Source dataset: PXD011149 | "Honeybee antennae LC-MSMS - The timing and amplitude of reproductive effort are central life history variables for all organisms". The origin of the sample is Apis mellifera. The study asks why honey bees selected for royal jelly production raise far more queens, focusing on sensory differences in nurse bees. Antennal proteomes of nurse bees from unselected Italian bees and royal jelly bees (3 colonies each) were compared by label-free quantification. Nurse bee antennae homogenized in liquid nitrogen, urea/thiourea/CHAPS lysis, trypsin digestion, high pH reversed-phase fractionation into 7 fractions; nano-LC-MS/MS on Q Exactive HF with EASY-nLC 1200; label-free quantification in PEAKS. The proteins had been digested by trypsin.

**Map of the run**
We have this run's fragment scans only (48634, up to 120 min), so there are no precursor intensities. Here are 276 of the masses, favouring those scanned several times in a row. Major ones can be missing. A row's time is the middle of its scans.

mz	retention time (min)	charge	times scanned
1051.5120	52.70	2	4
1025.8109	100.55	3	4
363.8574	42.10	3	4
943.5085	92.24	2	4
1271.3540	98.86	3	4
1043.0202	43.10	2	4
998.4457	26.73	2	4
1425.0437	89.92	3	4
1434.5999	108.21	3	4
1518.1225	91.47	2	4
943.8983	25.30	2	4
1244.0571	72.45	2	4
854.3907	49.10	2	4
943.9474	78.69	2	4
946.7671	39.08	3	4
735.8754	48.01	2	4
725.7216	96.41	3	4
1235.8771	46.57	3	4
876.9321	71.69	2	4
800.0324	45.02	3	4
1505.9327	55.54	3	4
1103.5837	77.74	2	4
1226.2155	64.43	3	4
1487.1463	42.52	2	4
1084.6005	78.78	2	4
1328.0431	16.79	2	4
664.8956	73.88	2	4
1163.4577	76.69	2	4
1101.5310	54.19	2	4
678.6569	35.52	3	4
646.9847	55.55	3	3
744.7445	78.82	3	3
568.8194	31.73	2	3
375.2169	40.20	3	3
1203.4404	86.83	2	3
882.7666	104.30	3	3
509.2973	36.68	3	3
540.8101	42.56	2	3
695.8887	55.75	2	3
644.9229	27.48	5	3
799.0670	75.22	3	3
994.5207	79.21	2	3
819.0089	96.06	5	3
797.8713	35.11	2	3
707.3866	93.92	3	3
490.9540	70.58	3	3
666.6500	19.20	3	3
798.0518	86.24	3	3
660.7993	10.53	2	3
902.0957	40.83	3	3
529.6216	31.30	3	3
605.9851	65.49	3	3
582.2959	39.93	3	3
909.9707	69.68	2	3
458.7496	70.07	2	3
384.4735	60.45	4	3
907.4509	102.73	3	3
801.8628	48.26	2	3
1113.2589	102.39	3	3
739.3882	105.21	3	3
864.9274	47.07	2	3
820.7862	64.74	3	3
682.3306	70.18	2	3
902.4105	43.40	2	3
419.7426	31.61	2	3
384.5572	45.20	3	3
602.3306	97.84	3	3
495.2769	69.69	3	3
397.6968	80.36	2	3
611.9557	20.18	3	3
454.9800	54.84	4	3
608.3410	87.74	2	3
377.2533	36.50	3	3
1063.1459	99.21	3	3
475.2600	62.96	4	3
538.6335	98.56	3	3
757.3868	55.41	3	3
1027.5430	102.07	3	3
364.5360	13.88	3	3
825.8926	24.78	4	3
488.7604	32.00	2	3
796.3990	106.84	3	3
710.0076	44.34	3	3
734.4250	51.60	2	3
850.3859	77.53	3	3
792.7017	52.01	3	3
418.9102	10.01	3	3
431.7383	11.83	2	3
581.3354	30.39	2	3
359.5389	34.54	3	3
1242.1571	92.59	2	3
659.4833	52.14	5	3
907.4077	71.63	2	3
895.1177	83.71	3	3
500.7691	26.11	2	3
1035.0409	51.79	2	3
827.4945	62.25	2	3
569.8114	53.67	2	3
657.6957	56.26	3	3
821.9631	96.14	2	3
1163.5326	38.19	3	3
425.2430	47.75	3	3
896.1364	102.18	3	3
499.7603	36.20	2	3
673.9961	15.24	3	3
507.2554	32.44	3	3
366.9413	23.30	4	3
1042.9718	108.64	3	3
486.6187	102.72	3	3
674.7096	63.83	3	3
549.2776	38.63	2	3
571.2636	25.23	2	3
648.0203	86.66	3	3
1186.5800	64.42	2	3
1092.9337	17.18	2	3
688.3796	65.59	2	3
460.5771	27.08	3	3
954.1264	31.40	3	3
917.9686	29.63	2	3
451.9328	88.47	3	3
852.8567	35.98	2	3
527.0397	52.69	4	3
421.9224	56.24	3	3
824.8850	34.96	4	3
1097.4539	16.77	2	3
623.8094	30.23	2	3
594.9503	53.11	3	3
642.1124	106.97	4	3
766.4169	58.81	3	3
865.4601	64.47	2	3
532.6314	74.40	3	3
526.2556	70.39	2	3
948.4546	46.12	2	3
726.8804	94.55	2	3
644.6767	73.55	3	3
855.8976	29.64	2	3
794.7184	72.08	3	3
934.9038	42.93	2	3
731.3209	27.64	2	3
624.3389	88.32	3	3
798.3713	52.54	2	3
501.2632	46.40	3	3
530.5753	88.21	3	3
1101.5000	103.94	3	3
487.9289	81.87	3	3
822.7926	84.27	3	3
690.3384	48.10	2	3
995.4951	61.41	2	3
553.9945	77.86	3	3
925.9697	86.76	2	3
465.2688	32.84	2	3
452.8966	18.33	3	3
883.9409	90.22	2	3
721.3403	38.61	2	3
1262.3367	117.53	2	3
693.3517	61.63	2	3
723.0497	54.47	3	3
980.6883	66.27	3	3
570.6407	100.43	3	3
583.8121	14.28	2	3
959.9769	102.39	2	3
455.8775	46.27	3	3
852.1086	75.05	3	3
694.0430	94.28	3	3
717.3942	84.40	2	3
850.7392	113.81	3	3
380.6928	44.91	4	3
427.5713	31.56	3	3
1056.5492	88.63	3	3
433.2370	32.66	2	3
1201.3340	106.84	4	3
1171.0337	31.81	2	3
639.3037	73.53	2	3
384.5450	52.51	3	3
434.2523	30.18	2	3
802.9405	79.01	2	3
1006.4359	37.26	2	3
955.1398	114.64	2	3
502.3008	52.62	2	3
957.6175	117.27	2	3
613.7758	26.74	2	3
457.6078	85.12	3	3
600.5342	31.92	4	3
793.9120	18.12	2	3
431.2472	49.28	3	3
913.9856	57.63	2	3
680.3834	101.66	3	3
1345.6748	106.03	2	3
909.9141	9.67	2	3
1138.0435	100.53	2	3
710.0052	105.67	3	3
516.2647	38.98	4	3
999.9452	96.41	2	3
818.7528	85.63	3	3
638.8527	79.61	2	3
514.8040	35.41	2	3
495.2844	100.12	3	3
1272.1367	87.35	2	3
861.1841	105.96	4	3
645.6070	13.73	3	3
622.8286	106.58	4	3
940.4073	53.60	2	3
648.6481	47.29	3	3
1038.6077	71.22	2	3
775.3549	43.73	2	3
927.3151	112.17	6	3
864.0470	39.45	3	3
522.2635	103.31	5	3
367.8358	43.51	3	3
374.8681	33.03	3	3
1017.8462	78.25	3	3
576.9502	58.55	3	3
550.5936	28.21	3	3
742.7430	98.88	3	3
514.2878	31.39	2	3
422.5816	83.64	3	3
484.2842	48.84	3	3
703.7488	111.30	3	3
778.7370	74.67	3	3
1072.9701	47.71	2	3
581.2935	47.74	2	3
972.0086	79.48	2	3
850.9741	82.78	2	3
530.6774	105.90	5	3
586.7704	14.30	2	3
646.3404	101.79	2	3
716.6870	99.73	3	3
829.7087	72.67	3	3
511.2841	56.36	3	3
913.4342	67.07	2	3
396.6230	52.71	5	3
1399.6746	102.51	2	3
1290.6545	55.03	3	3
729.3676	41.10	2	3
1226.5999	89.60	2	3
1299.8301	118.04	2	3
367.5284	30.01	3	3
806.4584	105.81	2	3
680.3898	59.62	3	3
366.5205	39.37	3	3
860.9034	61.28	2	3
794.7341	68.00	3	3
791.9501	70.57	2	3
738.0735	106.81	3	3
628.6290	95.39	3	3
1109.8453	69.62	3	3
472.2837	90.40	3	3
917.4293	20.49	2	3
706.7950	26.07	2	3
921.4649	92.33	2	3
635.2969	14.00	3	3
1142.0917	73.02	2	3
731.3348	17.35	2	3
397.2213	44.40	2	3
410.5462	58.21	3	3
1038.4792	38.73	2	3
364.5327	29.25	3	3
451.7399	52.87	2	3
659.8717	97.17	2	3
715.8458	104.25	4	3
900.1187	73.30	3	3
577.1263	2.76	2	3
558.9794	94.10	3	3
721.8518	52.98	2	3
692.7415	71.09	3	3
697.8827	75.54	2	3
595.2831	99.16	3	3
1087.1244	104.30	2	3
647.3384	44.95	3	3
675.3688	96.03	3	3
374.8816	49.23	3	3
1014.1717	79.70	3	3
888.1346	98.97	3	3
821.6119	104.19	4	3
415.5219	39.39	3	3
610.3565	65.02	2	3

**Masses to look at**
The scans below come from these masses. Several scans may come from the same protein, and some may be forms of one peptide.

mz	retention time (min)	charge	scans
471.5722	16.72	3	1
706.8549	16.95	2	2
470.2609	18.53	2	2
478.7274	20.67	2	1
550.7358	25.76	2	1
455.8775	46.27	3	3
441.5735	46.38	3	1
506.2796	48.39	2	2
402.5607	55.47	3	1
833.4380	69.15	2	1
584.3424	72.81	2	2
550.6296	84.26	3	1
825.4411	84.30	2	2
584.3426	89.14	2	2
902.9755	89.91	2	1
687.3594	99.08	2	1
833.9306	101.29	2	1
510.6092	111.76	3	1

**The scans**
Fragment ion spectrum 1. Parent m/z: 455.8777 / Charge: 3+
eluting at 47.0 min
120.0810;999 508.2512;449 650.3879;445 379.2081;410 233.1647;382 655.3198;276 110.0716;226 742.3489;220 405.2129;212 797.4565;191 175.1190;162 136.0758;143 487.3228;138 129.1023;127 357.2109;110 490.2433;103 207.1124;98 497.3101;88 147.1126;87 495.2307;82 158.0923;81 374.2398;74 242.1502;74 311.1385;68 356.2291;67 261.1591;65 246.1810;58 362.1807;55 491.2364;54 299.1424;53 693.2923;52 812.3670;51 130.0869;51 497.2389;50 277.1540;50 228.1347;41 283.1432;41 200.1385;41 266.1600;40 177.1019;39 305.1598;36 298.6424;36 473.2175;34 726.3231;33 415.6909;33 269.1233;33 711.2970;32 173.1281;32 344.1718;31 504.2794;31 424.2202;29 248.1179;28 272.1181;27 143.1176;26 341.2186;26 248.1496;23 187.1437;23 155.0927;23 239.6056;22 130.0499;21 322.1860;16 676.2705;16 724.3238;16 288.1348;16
Annotation:
y1 +R: 175.1190
y2 +F: 322.1860
y3 +G: 379.2081
y4 +E: 508.2512
y5 +F: 655.3198
y6 +S: 742.3489
b2 +HK: 266.1600
b4 +ND: 495.2307
b4²⁺: 248.1179
b6 +ES: 711.2970
y1-NH3: 158.0923
y2-NH3: 305.1598
y3-NH3: 362.1807
y4-H2O: 490.2433
b2-H2O: 248.1496
b4-NH3²⁺: 239.6056
b6-H2O: 693.2923
Imm-H: 110.0716
Imm-F: 120.0810
Call: HKNDESFEGFR 99%

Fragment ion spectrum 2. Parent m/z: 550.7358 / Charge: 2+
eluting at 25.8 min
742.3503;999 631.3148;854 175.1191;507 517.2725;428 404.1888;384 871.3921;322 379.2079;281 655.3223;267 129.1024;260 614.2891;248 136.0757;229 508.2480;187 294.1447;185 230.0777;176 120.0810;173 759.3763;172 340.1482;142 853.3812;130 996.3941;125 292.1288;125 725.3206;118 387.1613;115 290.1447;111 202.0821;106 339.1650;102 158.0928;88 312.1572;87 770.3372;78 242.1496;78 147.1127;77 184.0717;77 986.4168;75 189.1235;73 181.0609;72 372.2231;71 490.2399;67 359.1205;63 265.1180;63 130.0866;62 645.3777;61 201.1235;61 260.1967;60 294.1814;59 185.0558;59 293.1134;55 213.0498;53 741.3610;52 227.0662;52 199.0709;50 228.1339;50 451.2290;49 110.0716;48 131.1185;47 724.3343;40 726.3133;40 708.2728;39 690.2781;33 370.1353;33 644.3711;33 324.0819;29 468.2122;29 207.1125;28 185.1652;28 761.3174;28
Against scan 1, this peptide measures about 265.15 Da lighter. Recurring here: that scan's y1, y3, y4, y5 and y6. Shifted by that mass: scan 1's b4 to 230.0777 (b2 here).
Annotation:
y1 +R: 175.1191
y3 +GF: 379.2079
y4 +E: 508.2480
y5 +F: 655.3223
y6 +S: 742.3503
y7 +E: 871.3921
y8 +D: 986.4168
b2 +ND: 230.0777
b3 +E: 359.1205
y1-NH3: 158.0928
y4-H2O: 490.2399
y6-H2O: 724.3343
y6-NH3: 725.3206
y7-H2O: 853.3812
b2-NH3: 213.0498
a2: 202.0821
Imm-F: 120.0810
Call: NDESFEGFR 99%

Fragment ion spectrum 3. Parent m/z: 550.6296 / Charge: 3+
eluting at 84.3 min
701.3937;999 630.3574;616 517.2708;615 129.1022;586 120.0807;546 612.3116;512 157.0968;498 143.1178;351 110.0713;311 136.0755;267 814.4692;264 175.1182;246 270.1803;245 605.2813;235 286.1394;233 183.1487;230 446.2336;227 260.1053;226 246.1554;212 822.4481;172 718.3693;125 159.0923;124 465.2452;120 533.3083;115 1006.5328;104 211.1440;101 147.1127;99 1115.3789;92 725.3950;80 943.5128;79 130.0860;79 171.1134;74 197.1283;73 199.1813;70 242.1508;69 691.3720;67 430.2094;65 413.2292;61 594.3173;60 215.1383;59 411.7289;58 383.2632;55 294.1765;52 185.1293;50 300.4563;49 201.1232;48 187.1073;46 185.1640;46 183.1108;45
Annotation:
y1 +K: 147.1127
y2 +F: 294.1765
y4 +GN: 465.2452
y5 +F: 612.3116
y6 +L: 725.3950
y7 +P: 822.4481
y7²⁺: 411.7289
y9 +PS: 1006.5328
b2 +GI: 171.1134
b4 +MQ: 430.2094
y1-H2O: 129.1022
y1-NH3: 130.0860
y8-H2O²⁺: 446.2336
a2: 143.1178
Imm-F: 120.0807
Call: GIMQITPSPLFGNFK 99%
Probable second peptide in the scan: GVELALAAEAR, charge 2, m/z 550.31; its peaks: b2 157.0968, y1 175.1182, y2 246.1554, b3 286.1394, y5 517.2708, y6 630.3574, y7 701.3937, y9 943.5128

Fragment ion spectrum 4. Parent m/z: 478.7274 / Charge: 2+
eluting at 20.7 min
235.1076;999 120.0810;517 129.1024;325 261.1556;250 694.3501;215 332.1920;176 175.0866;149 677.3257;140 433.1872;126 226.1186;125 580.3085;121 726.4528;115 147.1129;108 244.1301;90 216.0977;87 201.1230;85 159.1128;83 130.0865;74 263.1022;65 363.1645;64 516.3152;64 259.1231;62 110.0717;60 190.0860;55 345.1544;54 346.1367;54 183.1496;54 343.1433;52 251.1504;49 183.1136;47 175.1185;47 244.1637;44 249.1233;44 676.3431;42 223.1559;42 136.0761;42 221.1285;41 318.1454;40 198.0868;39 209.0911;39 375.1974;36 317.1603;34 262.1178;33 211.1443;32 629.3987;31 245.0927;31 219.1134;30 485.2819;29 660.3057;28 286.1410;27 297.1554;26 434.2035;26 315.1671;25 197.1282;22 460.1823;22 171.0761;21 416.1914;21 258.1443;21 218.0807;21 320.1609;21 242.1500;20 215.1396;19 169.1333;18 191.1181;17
Annotation:
y1 +K: 147.1129
y2 +N: 261.1556
y3 +A: 332.1920
y5 +TF: 580.3085
y6 +N: 694.3501
b2 +DF: 263.1022
y1-H2O: 129.1024
y1-NH3: 130.0865
y2-NH3: 244.1301
y3-NH3: 315.1671
y6-H2O: 676.3431
y6-NH3: 677.3257
b2-H2O: 245.0927
b4-H2O: 460.1823
a2: 235.1076
internal-FA-CO: 191.1181
internal-NT-H2O: 198.0868
internal-NT: 216.0977
internal-FA: 219.1134
internal-TF-CO: 221.1285
internal-TF: 249.1233
internal-FN: 262.1178
internal-TFA: 320.1609
internal-FNT-H2O: 345.1544
internal-FNT: 363.1645
internal-NTFA: 434.2035
Imm-F: 120.0810
Call: DFNTFANK 99%

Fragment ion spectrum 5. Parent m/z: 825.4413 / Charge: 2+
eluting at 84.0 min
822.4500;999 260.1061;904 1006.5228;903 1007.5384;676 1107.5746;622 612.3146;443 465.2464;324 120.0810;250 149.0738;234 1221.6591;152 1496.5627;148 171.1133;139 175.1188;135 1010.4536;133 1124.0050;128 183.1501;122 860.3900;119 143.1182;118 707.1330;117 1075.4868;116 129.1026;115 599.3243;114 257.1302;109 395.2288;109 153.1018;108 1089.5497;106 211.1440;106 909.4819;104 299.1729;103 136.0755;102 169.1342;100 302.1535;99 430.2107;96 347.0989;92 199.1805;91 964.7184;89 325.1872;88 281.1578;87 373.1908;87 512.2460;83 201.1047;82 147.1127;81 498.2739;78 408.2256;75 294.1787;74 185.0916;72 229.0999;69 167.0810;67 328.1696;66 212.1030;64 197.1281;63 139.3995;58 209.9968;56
Same neutral mass as scan 3, in a different charge state and at about the same time. Shared peaks include that scan's b2, b4, y1, y2, y4, y5, y7 and y9.
Annotation:
y1 +K: 147.1127
y2 +F: 294.1787
y3 +N: 408.2256
y4 +G: 465.2464
y5 +F: 612.3146
y7 +PL: 822.4500
y8 +S: 909.4819
y9 +P: 1006.5228
y10 +T: 1107.5746
b2 +GI: 171.1133
b3 +M: 302.1535
b4 +Q: 430.2107
y1-H2O: 129.1026
b2-H2O: 153.1018
a2: 143.1182
internal-PS-H2O: 167.0810
internal-PL-CO: 183.1501
internal-PS: 185.0916
internal-PL: 211.1440
internal-MQ: 260.1061
internal-IMQ: 373.1908
internal-PSPL: 395.2288
Imm-F: 120.0810
Call: GIMQITPSPLFGNFK 99%

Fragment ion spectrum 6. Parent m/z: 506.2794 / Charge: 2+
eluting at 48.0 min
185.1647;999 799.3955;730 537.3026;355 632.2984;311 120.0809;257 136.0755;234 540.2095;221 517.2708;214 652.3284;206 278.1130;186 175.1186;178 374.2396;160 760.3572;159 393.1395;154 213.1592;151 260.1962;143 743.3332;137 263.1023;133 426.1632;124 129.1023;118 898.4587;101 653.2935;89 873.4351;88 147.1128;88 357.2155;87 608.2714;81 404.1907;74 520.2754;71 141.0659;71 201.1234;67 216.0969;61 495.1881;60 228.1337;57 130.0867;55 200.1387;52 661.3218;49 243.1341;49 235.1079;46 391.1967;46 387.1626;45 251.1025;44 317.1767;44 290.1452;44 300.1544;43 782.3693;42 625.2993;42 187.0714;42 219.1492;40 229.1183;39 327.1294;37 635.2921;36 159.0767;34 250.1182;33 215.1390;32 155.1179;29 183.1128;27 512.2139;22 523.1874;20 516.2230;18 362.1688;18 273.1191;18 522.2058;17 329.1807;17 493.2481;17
Annotation:
y1 +K: 147.1128
y2 +L: 260.1962
y3 +N: 374.2396
y4 +Y: 537.3026
y5 +D: 652.3284
y6 +F: 799.3955
y7 +V: 898.4587
b2 +LV: 213.1592
y1-H2O: 129.1023
y1-NH3: 130.0867
y3-NH3: 357.2155
y4-NH3: 520.2754
y6-NH3: 782.3693
y6-H2O²⁺: 391.1967
a2: 185.1647
internal-NL-CO: 200.1387
internal-NL: 228.1337
internal-FD-CO: 235.1079
internal-YN-CO: 250.1182
internal-FD: 263.1023
internal-YN: 278.1130
internal-VFD: 362.1688
internal-DYN: 393.1395
internal-FDY: 426.1632
internal-FDYN: 540.2095
Imm-F: 120.0809
Imm-Y: 136.0755
Call: LVFDYNLK 99%

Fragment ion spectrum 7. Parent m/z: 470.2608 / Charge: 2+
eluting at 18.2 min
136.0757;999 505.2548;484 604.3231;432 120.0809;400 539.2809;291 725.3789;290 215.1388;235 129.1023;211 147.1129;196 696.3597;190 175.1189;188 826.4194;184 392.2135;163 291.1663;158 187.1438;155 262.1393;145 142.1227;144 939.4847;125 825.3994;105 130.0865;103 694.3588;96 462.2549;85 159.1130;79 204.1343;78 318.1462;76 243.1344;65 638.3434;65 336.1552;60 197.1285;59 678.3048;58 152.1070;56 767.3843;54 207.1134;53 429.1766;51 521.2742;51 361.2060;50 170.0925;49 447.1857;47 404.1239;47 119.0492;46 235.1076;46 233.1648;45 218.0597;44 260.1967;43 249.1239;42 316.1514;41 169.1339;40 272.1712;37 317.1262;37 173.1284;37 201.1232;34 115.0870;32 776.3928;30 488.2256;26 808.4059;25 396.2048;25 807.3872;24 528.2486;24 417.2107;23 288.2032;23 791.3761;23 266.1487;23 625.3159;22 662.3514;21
Annotation:
y1 +K: 147.1129
y2 +G: 204.1343
y3 +S: 291.1663
y4 +T: 392.2135
y5 +F: 539.2809
y6 +V: 638.3434
y7 +S: 725.3789
b2 +LT: 215.1388
y1-H2O: 129.1023
y1-NH3: 130.0865
y5-H2O: 521.2742
b2-H2O: 197.1285
a2: 187.1438
internal-FTS-H2O: 318.1462
internal-FTS: 336.1552
Imm-F: 120.0809
Call: LTSVFTSGK 99%

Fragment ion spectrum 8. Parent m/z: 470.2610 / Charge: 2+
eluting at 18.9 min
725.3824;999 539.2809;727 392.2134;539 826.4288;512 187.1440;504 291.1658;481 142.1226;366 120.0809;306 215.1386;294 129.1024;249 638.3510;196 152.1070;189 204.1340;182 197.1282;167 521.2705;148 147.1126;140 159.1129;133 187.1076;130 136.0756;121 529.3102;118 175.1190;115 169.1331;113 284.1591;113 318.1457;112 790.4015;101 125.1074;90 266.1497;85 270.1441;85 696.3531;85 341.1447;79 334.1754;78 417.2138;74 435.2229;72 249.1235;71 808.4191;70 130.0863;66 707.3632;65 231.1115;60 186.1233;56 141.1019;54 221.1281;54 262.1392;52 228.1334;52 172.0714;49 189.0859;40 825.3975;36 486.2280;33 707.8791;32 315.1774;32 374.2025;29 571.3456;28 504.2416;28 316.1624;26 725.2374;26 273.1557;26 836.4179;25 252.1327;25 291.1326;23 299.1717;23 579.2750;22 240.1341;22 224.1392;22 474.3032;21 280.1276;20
The same precursor as scan 7. Shared peaks include that scan's b2, y1, y2, y3, y4, y5, y6 and y7.
Annotation:
y1 +K: 147.1126
y2 +G: 204.1340
y3 +S: 291.1658
y4 +T: 392.2134
y5 +F: 539.2809
y5²⁺: 270.1441
y6 +V: 638.3510
y7 +S: 725.3824
y8 +T: 826.4288
b2 +LT: 215.1386
y1-H2O: 129.1024
y1-NH3: 130.0863
y2-H2O: 186.1233
y2-NH3: 187.1076
y3-H2O: 273.1557
y4-H2O: 374.2025
y5-H2O: 521.2705
y8-H2O: 808.4191
b2-H2O: 197.1282
b3-H2O: 284.1591
a2: 187.1440
internal-TS: 189.0859
internal-FT-CO: 221.1281
internal-FT-H2O: 231.1115
internal-FT: 249.1235
internal-SVF-H2O: 316.1624
internal-SVF: 334.1754
internal-TSVF: 435.2229
Imm-F: 120.0809
Call: LTSVFTSGK 99%

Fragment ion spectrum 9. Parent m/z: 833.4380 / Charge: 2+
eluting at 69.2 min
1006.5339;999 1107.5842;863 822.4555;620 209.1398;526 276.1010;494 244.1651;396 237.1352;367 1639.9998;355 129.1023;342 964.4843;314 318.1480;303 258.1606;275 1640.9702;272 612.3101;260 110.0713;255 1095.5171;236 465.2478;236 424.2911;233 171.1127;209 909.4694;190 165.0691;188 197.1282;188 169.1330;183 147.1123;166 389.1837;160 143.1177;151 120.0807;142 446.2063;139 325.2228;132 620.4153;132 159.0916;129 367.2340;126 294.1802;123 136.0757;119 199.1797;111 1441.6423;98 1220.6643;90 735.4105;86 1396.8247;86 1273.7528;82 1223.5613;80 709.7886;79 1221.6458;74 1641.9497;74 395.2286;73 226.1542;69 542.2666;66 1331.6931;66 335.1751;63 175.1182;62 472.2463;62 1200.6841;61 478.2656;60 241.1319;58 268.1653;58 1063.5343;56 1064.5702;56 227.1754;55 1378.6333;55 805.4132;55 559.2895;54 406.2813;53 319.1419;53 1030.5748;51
Compared with scan 5, the neutral mass is about 15.99 Da heavier. The peaks in common include scan 5's b2, y1, y2, y4, y5, y7, y9 and y10. Shifted by that mass: that scan's b3 to 318.1480, b4 to 446.2063.
Annotation:
y1 +K: 147.1123
y2 +F: 294.1802
y4 +GN: 465.2478
y5 +F: 612.3101
y7 +PL: 822.4555
y9 +PS: 1006.5339
y10 +T: 1107.5842
y11 +I: 1220.6643
b2 +GI: 171.1127
b3 +M(ox): 318.1480
b4 +Q: 446.2063
b5 +I: 559.2895
y1-H2O: 129.1023
y12-NH3: 1331.6931
b5-NH3: 542.2666
a2: 143.1177
internal-FGN: 319.1419
internal-IM(ox)Q: 389.1837
internal-PSPL: 395.2286
Imm-F: 120.0807
Call: GIM(ox)QITPSPLFGNFK 99%

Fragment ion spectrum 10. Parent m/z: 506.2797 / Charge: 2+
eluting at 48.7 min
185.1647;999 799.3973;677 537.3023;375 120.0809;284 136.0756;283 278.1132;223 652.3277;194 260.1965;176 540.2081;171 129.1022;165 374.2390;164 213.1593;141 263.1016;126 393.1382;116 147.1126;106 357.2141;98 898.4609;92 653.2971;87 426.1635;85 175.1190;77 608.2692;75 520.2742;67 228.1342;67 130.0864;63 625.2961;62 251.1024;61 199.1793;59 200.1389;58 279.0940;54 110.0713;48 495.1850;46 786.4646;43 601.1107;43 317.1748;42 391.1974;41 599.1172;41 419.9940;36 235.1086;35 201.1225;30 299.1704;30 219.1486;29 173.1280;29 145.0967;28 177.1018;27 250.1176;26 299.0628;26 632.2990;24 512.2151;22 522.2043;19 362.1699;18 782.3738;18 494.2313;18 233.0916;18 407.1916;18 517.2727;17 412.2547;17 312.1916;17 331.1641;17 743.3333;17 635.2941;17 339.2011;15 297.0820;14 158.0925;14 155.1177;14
The same precursor as scan 6. Shared peaks include that scan's b2, y1, y2, y3, y4, y5, y6 and y7.
Annotation:
y1 +K: 147.1126
y2 +L: 260.1965
y3 +N: 374.2390
y4 +Y: 537.3023
y5 +D: 652.3277
y6 +F: 799.3973
y7 +V: 898.4609
b2 +LV: 213.1593
y1-H2O: 129.1022
y1-NH3: 130.0864
y3-NH3: 357.2141
y4-NH3: 520.2742
y6-NH3: 782.3738
y6-H2O²⁺: 391.1974
a2: 185.1647
internal-NL-CO: 200.1389
internal-NL: 228.1342
internal-FD-CO: 235.1086
internal-YN-CO: 250.1176
internal-FD: 263.1016
internal-YN: 278.1132
internal-VFD: 362.1699
internal-DYN: 393.1382
internal-FDY: 426.1635
internal-FDYN: 540.2081
Imm-F: 120.0809
Imm-Y: 136.0756
Call: LVFDYNLK 99%

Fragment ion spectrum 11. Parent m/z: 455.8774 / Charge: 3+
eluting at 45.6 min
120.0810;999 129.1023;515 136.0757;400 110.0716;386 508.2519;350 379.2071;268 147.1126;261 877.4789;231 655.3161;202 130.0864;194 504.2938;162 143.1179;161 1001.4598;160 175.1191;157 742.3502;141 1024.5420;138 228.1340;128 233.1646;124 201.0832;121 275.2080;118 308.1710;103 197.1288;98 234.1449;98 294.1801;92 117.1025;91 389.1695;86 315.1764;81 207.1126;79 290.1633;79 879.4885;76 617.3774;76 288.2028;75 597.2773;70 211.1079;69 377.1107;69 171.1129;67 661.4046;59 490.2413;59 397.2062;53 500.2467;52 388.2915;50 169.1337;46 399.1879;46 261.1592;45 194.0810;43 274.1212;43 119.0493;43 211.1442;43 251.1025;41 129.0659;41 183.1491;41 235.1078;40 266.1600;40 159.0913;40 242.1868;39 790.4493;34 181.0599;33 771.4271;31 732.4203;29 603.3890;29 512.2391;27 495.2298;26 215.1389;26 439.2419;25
Same precursor as scan 1. Recurring here: scan 1's b2, b4, y1, y3, y4, y5 and y6.
Annotation:
y1 +R: 175.1191
y3 +GF: 379.2071
y4 +E: 508.2519
y5 +F: 655.3161
y6 +S: 742.3502
b2 +HK: 266.1600
b4 +ND: 495.2298
y4-H2O: 490.2413
Imm-H: 110.0716
Imm-F: 120.0810
Call: HKNDESFEGFR 98%
Probable second peptide in the scan: VQLFSEC(cam)LIKK, charge 3, m/z 455.59; its peaks: y1 147.1126, b2 228.1340, y2 275.2080, y3 388.2915, y5 661.4046, y6 790.4493, y7 877.4789, y8 1024.5420

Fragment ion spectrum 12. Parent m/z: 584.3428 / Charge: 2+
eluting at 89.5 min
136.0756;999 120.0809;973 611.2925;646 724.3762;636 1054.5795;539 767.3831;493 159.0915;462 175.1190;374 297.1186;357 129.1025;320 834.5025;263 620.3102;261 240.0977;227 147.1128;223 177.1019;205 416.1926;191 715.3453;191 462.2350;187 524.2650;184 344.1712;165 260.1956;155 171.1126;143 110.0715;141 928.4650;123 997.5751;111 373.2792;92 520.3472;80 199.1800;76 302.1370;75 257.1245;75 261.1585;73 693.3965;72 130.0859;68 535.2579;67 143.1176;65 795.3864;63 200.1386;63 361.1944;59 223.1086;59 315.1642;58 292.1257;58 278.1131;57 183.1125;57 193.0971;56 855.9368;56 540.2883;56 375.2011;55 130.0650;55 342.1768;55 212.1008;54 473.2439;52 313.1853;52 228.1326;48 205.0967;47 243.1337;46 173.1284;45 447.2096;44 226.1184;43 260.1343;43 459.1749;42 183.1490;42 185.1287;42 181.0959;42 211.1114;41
Annotation:
y1 +K: 147.1128
y2 +I: 260.1956
y3 +I: 373.2792
y4 +F: 520.3472
y7 +SNL: 834.5025
y8 +Y: 997.5751
y9 +G: 1054.5795
b2 +IG: 171.1126
b5 +YSN: 535.2579
y1-H2O: 129.1025
y1-NH3: 130.0859
a2: 143.1176
internal-SNL: 315.1642
internal-NLF: 375.2011
internal-SNLF: 462.2350
Imm-F: 120.0809
Imm-Y: 136.0756
Call: IGYSNLFIIK 99%

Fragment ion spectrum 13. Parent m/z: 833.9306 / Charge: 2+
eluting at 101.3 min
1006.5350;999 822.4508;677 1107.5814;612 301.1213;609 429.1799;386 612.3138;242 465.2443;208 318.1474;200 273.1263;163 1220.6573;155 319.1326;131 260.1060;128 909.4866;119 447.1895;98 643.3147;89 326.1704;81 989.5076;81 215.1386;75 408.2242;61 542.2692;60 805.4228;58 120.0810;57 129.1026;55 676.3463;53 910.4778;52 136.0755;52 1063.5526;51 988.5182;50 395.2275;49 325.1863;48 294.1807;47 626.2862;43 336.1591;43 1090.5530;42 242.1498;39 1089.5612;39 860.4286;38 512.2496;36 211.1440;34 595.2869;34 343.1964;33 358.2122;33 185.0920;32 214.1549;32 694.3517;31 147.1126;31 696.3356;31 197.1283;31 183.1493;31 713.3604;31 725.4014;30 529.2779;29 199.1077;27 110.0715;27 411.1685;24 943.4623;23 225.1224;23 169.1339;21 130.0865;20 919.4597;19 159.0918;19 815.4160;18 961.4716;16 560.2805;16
Relative to scan 9, the neutral mass is about 0.99 Da heavier. The peaks in common include scan 9's y1, y2, y4, y5, y7, y9, y10 and y11. Moved by the same mass: scan 9's b4 to 447.1895, b5 to 560.2805.
Annotation:
y1 +K: 147.1126
y2 +F: 294.1807
y3 +N: 408.2242
y4 +G: 465.2443
y5 +F: 612.3138
y6 +L: 725.4014
y7 +P: 822.4508
y8 +S: 909.4866
y9 +P: 1006.5350
y10 +T: 1107.5814
y11 +I: 1220.6573
y14²⁺ +IM(ox)Q(deam): 805.4228
b3 +GIM(ox): 318.1474
b4 +Q(deam): 447.1895
b5 +I: 560.2805
y1-H2O: 129.1026
y1-NH3: 130.0865
y5-NH3: 595.2869
y9-H2O: 988.5182
y9-NH3: 989.5076
y10-H2O: 1089.5612
y10-NH3: 1090.5530
b4-H2O: 429.1799
b5-H2O: 542.2692
b6-H2O: 643.3147
internal-PL-CO: 183.1493
internal-PS: 185.0920
internal-IT-H2O: 197.1283
internal-TP: 199.1077
internal-PL: 211.1440
internal-IT: 215.1386
internal-PLF: 358.2122
internal-PSPL: 395.2275
internal-PLFGN: 529.2779
internal-PLFGNF: 676.3463
Imm-F: 120.0810
Call: GIM(ox)Q(deam)ITPSPLFGNFK 90%

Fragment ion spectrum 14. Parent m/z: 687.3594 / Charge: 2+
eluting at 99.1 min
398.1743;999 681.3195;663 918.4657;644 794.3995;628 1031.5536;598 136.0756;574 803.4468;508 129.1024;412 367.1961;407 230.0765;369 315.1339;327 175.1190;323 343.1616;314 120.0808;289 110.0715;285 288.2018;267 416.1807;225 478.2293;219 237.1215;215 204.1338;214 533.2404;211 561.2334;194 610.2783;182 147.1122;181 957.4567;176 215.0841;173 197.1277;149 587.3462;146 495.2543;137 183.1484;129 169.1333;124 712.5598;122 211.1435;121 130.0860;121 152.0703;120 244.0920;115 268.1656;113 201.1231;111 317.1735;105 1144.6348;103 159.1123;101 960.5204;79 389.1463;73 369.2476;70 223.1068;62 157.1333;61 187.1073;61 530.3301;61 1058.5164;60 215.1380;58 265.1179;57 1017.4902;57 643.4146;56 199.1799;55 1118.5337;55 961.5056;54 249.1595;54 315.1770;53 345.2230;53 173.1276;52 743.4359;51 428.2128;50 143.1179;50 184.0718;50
Annotation:
y1 +R: 175.1190
y2 +L: 288.2018
y4 +IE: 530.3301
y5 +L: 643.4146
y6 +C(cam): 803.4468
y7 +D: 918.4657
y8 +I: 1031.5536
y9 +L: 1144.6348
b2 +ND: 230.0765
b3 +L: 343.1616
b8: 957.4567
internal-IDC(cam): 389.1463
Call: NDLIDC(cam)LIELR 99%

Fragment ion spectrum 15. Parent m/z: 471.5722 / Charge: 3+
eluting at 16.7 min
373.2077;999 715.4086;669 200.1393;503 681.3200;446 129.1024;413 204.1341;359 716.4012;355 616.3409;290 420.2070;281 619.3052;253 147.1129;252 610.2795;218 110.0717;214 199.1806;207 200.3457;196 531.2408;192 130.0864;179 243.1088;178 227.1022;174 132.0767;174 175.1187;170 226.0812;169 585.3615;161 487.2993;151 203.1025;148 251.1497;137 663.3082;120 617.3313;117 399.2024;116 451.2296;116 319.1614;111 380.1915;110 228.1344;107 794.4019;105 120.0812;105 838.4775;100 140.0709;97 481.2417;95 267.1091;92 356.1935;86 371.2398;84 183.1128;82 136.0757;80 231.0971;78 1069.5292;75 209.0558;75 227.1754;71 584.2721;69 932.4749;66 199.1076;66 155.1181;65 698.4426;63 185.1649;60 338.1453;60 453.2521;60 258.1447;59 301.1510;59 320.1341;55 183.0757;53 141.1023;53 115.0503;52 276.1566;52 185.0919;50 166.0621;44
Annotation:
y1 +K: 147.1129
y2 +G: 204.1341
y3 +D: 319.1614
y4 +T: 420.2070
y6 +AQ: 619.3052
y9 +EAL: 932.4749
y10 +H: 1069.5292
b2 +TE: 231.0971
b4 +IH: 481.2417
b5 +E: 610.2795
b6 +A: 681.3200
b7 +L: 794.4019
y1-H2O: 129.1024
y1-NH3: 130.0864
y3-H2O: 301.1510
y5-NH3: 531.2408
b6-H2O: 663.3082
a2: 203.1025
internal-HEA-H2O: 320.1341
internal-HEA: 338.1453
internal-EIH: 380.1915
internal-IHEA: 451.2296
Imm-H: 110.0717
Call: TEIHEALAQTDGK 99%

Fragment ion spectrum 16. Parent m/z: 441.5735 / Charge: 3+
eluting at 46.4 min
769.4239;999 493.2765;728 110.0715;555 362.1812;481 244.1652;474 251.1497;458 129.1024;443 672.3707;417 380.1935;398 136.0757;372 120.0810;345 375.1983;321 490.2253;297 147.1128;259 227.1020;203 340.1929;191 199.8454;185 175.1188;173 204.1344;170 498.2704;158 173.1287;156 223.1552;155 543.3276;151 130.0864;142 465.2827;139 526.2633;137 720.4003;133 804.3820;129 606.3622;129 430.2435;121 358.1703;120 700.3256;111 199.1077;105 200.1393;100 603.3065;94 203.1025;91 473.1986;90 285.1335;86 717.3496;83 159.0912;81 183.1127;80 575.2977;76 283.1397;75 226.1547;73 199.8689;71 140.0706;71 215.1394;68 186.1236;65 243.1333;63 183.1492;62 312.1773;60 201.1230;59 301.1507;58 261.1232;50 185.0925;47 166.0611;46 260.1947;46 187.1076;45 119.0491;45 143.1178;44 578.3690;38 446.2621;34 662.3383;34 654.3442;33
Annotation:
y1 +K: 147.1128
y2 +G: 204.1344
y4 +GN: 375.1983
y5 +D: 490.2253
y6 +L: 603.3065
y7 +N: 717.3496
b2 +HL: 251.1497
b3 +E: 380.1935
b4 +L: 493.2765
b5 +L: 606.3622
b6 +N: 720.4003
y1-H2O: 129.1024
y1-NH3: 130.0864
y2-H2O: 186.1236
y2-NH3: 187.1076
y3-NH3: 301.1507
y4-NH3: 358.1703
y5-NH3: 473.1986
y7-NH3: 700.3256
b3-H2O: 362.1812
a2: 223.1552
a4: 465.2827
a5: 578.3690
internal-LE-CO: 215.1394
internal-LE: 243.1333
Imm-H: 110.0715
Call: HLELLNLDGNGK 99%

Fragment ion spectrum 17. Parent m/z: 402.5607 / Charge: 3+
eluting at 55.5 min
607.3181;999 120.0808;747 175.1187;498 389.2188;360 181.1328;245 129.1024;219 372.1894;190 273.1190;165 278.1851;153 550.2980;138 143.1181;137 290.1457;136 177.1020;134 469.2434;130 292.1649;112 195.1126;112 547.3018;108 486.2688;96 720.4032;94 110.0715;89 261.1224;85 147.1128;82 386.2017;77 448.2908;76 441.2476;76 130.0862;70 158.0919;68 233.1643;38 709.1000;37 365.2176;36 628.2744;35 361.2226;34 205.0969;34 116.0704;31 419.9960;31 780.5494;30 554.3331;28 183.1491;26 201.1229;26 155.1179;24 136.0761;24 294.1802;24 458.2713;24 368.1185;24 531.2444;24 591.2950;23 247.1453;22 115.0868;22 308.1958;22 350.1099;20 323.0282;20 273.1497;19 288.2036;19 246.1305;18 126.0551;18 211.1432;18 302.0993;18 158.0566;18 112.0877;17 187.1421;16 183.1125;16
Annotation:
y1 +R: 175.1187
y2 +D: 290.1457
y4 +FL: 550.2980
y5 +G: 607.3181
y6 +L: 720.4032
b2 +KY: 292.1649
b3 +P: 389.2188
b3²⁺: 195.1126
b4 +P: 486.2688
y1-NH3: 158.0919
y2-NH3: 273.1190
y3-NH3: 386.2017
b3-NH3: 372.1894
b4-NH3: 469.2434
a3: 361.2226
internal-GF-CO: 177.1020
internal-PL-CO: 183.1491
internal-GF: 205.0969
internal-PL: 211.1432
internal-YP: 261.1224
internal-PPL: 308.1958
internal-PPLG: 365.2176
Imm-R-NH3: 112.0877
Imm-F: 120.0808
Imm-Y: 136.0761
Call: KYPPLGFLDR 99%

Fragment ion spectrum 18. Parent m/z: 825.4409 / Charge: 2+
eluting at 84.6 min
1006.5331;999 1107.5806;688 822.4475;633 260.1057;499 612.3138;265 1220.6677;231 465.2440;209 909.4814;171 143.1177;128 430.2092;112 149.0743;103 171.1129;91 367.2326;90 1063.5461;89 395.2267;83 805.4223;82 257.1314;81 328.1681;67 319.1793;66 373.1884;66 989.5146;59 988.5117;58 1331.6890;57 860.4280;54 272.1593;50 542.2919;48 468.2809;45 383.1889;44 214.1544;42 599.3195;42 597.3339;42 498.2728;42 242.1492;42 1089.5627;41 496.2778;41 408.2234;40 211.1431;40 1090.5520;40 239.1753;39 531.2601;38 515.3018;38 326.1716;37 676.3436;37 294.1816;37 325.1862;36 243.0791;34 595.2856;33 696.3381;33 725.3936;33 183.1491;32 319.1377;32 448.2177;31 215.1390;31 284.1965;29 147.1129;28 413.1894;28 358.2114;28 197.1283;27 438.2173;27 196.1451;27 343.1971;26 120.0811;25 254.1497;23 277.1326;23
Same neutral mass as scan 3, in a different charge state and at about the same time. Shared peaks include scan 3's b4, y1, y2, y4, y5, y6, y7 and y9.
Annotation:
y1 +K: 147.1129
y2 +F: 294.1816
y3 +N: 408.2234
y4 +G: 465.2440
y5 +F: 612.3138
y6 +L: 725.3936
y7 +P: 822.4475
y8 +S: 909.4814
y9 +P: 1006.5331
y10 +T: 1107.5806
y11 +I: 1220.6677
b2 +GI: 171.1129
b4 +MQ: 430.2092
y4-NH3: 448.2177
y5-NH3: 595.2856
y7-NH3: 805.4223
y9-H2O: 988.5117
y9-NH3: 989.5146
y10-H2O: 1089.5627
y10-NH3: 1090.5520
y12-NH3: 1331.6890
b4-NH3: 413.1894
a2: 143.1177
internal-PL-CO: 183.1491
internal-IT-H2O: 197.1283
internal-PL: 211.1431
internal-QI-CO: 214.1544
internal-IT: 215.1390
internal-QI: 242.1492
internal-MQ: 260.1057
internal-FGN: 319.1377
internal-QIT-H2O: 325.1862
internal-QIT: 343.1971
internal-PLF: 358.2114
internal-IMQ: 373.1884
internal-TPSP: 383.1889
internal-PSPL: 395.2267
internal-PSPLFG: 599.3195
internal-PLFGNF: 676.3436
Imm-F: 120.0811
Call: GIMQITPSPLFGNFK 99%

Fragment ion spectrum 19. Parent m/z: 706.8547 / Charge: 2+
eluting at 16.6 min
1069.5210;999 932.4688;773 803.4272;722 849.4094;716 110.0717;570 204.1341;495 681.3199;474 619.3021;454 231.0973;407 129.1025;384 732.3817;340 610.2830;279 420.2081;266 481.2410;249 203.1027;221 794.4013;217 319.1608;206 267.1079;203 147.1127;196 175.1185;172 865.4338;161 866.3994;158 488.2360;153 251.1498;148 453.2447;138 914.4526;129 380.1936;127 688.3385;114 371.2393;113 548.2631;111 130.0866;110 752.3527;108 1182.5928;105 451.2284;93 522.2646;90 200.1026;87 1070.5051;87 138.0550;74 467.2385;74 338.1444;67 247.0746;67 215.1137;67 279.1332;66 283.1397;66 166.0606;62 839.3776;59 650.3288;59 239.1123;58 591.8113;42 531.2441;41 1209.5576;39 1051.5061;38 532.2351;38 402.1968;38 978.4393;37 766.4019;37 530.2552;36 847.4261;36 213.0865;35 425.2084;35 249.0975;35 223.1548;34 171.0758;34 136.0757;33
Same neutral mass as scan 15, in a different charge state and at about the same time. Recurring here: that scan's b7, y1, y2, y3, y4, y6, y9 and y10.
Annotation:
y1 +K: 147.1127
y2 +G: 204.1341
y3 +D: 319.1608
y4 +T: 420.2081
y5 +Q: 548.2631
y6 +A: 619.3021
y7 +L: 732.3817
y8 +A: 803.4272
y9 +E: 932.4688
y10 +H: 1069.5210
y11 +I: 1182.5928
y11²⁺: 591.8113
b2 +TE: 231.0973
b4 +IH: 481.2410
b5 +E: 610.2830
b6 +A: 681.3199
b7 +L: 794.4013
b8 +A: 865.4338
b11 +QTD: 1209.5576
y1-H2O: 129.1025
y1-NH3: 130.0866
y4-H2O: 402.1968
y5-H2O: 530.2552
y5-NH3: 531.2441
y9-H2O: 914.4526
y10-H2O: 1051.5061
b2-H2O: 213.0865
b8-H2O: 847.4261
a2: 203.1027
a4: 453.2447
internal-AQ: 200.1026
internal-IH-CO: 223.1548
internal-HE-CO: 239.1123
internal-HE-H2O: 249.0975
internal-IH: 251.1498
internal-HE: 267.1079
internal-HEA: 338.1444
internal-EIH: 380.1936
internal-IHEA: 451.2284
Imm-H: 110.0717
Call: TEIHEALAQTDGK 99%

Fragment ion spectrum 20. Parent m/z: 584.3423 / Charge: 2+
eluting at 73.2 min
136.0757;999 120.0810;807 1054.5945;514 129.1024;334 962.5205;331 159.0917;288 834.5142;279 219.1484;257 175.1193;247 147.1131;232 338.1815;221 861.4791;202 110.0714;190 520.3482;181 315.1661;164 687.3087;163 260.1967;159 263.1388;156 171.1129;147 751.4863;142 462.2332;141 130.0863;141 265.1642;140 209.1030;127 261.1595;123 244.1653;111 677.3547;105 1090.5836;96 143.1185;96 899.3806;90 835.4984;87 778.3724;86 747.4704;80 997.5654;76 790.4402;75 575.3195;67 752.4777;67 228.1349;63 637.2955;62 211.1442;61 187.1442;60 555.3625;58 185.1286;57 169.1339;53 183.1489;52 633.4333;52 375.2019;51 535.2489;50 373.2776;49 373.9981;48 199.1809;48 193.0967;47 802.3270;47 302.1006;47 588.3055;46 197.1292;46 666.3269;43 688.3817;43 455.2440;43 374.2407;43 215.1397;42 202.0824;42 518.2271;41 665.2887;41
Same precursor as scan 12, but 16 min earlier. Recurring here: that scan's b5, y1, y2, y3, y4, y7, y8 and y9.
Annotation:
y1 +K: 147.1131
y2 +I: 260.1967
y3 +I: 373.2776
y4 +F: 520.3482
y5 +L: 633.4333
y6 +N: 747.4704
y6²⁺: 374.2407
y7 +S: 834.5142
y8 +Y: 997.5654
y9 +G: 1054.5945
b2 +IG: 171.1129
b5 +YSN: 535.2489
y1-H2O: 129.1024
y1-NH3: 130.0863
b5-NH3: 518.2271
b7-NH3: 778.3724
a2: 143.1185
internal-SN: 202.0824
internal-NL: 228.1349
internal-LF: 261.1595
internal-SNL: 315.1661
internal-NLF: 375.2019
internal-SNLF: 462.2332
Imm-F: 120.0810
Imm-Y: 136.0757
Call: IGYSNLFIIK 99%

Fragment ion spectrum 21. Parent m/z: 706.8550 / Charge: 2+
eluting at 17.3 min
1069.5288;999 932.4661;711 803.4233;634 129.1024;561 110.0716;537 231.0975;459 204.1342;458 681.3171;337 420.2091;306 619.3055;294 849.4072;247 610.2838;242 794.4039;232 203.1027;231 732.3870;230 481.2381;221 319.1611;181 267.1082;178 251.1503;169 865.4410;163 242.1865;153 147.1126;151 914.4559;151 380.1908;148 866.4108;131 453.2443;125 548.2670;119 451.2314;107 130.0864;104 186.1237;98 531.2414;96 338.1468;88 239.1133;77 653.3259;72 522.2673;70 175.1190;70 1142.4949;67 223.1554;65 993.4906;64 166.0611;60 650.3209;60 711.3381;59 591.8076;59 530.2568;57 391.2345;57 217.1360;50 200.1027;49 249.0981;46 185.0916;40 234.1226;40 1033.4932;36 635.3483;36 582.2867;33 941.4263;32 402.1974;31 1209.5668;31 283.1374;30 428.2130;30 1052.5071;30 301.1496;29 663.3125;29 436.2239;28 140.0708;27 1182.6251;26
The same precursor as scan 19. The peaks in common include scan 19's y4, y5, y6, y7, y8, y9, y10 and y11²⁺.
Annotation:
y1 +K: 147.1126
y2 +G: 204.1342
y3 +D: 319.1611
y4 +T: 420.2091
y5 +Q: 548.2670
y6 +A: 619.3055
y7 +L: 732.3870
y8 +A: 803.4233
y9 +E: 932.4661
y10 +H: 1069.5288
y11²⁺ +I: 591.8076
b2 +TE: 231.0975
b4 +IH: 481.2381
b5 +E: 610.2838
b6 +A: 681.3171
b7 +L: 794.4039
b8 +A: 865.4410
b9 +Q: 993.4906
b11 +TD: 1209.5668
y1-H2O: 129.1024
y1-NH3: 130.0864
y2-H2O: 186.1237
y3-H2O: 301.1496
y4-H2O: 402.1974
y5-H2O: 530.2568
y5-NH3: 531.2414
y9-H2O: 914.4559
y10-NH3: 1052.5071
b6-H2O: 663.3125
a2: 203.1027
a4: 453.2443
a5: 582.2867
a6: 653.3259
internal-AQ: 200.1027
internal-IH-CO: 223.1554
internal-HE-CO: 239.1133
internal-HE-H2O: 249.0981
internal-IH: 251.1503
internal-HE: 267.1082
internal-HEA: 338.1468
internal-EIH: 380.1908
internal-IHEA: 451.2314
Imm-H: 110.0716
Call: TEIHEALAQTDGK 99%

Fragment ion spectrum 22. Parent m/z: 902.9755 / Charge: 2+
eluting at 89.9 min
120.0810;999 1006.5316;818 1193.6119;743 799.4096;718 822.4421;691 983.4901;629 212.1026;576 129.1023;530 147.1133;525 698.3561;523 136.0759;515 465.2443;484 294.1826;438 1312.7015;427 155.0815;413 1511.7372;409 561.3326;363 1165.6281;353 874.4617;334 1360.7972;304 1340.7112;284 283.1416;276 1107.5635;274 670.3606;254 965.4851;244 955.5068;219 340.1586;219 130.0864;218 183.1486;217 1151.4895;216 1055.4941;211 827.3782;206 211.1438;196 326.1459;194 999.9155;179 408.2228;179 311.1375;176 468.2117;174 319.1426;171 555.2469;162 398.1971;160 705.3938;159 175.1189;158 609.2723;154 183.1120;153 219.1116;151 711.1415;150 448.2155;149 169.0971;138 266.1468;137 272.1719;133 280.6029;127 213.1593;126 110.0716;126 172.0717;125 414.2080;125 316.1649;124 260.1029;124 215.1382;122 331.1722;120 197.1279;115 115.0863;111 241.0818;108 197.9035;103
Relative to scan 9, this peptide measures about 139.08 Da heavier. The peaks in common include scan 9's y1, y2, y4, y7, y9 and y10. Shifted by that mass: that scan's b5 to 698.3561 (b6 here).
Annotation:
y1 +K: 147.1133
y2 +F: 294.1826
y3 +N: 408.2228
y4 +G: 465.2443
y7 +PLF: 822.4421
y9 +PS: 1006.5316
y10 +T: 1107.5635
b6: 698.3561
b7 +T: 799.4096
b9 +PS: 983.4901
b11 +PL: 1193.6119
b12 +F: 1340.7112
y1-H2O: 129.1023
y1-NH3: 130.0864
y4-NH3: 448.2155
b9-H2O: 965.4851
a11: 1165.6281
a12: 1312.7015
internal-GN: 172.0717
internal-PL-CO: 183.1486
internal-IT-H2O: 197.1279
internal-PL: 211.1438
internal-IT: 215.1382
Imm-F: 120.0810
Call: RGIM(ox)Q(-nh3)ITPSPLFGNFK 70%

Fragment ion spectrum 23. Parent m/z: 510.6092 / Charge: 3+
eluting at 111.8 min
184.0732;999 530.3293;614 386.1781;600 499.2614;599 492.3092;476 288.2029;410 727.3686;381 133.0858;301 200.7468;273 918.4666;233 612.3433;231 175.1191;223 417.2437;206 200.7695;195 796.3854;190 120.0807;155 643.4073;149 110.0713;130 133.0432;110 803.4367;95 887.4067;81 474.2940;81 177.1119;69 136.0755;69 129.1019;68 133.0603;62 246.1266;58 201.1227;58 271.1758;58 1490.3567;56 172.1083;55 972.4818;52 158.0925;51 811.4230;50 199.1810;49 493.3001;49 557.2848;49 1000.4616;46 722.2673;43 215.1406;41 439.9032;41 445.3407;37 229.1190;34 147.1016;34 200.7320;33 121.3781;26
Compared with scan 14, the neutral mass is about 156.10 Da heavier. The peaks in common include scan 14's y1, y2, y4, y5, y6 and y7. Shifted by that mass: scan 14's b2 to 386.1781 (b3 here), b3 to 499.2614 (b4 here).
Annotation:
y1 +R: 175.1191
y2 +L: 288.2029
y3 +E: 417.2437
y4 +I: 530.3293
y5 +L: 643.4073
y6 +C(cam): 803.4367
y7 +D: 918.4666
b3 +RND: 386.1781
b4 +L: 499.2614
b5 +I: 612.3433
b6 +D: 727.3686
b7 +C(cam): 887.4067
b9²⁺ +LI: 557.2848
y1-NH3: 158.0925
y2-NH3: 271.1758
internal-DL-CO: 201.1227
internal-DL: 229.1190
Imm-C(cam): 133.0432
Call: RNDLIDC(cam)LIELR 99%

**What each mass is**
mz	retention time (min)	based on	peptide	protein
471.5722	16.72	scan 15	TEIHEALAQTDGK	CYP6AQ1
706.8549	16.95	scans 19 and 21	TEIHEALAQTDGK	CYP6AQ1
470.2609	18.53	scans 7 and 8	LTSVFTSGK	CYP6AQ1
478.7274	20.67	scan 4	DFNTFANK	CYP6AQ1
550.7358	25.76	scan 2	NDESFEGFR	CYP6AQ1
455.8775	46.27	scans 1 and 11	HKNDESFEGFR	CYP6AQ1
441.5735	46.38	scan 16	HLELLNLDGNGK	CYP6AQ1
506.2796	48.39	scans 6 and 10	LVFDYNLK	CYP6AQ1
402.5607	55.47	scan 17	KYPPLGFLDR	CYP6AQ1
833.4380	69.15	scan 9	GIM(ox)QITPSPLFGNFK	CYP6AQ1
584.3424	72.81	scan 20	IGYSNLFIIK	CYP6AQ1
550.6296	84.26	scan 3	GIMQITPSPLFGNFK	CYP6AQ1
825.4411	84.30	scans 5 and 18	GIMQITPSPLFGNFK	CYP6AQ1
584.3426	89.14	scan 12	IGYSNLFIIK	CYP6AQ1
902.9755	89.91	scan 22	RGIM(ox)Q(-nh3)ITPSPLFGNFK (uncertain)	CYP6AQ1, if the peptide is right
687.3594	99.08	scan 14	NDLIDC(cam)LIELR	CYP6AQ1
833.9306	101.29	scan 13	GIM(ox)Q(deam)ITPSPLFGNFK	CYP6AQ1
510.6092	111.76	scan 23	RNDLIDC(cam)LIELR	CYP6AQ1

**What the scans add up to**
- Scans 1, 2, 3, 4, 5, 6, 7, 8, 9, 10, 11, 12, 13, 14, 15, 16, 17, 18, 19, 20, 21 and 23: 12 peptides of Cytochrome P450 (CYP6AQ1, F1DPP0). These scans cover residues 38-52, 103-110, 121-130, 141-149, 167-178, 219-226, 274-285, 288-298, 342-354 and 376-385 of its 514 residues. Scan 22 may belong here too.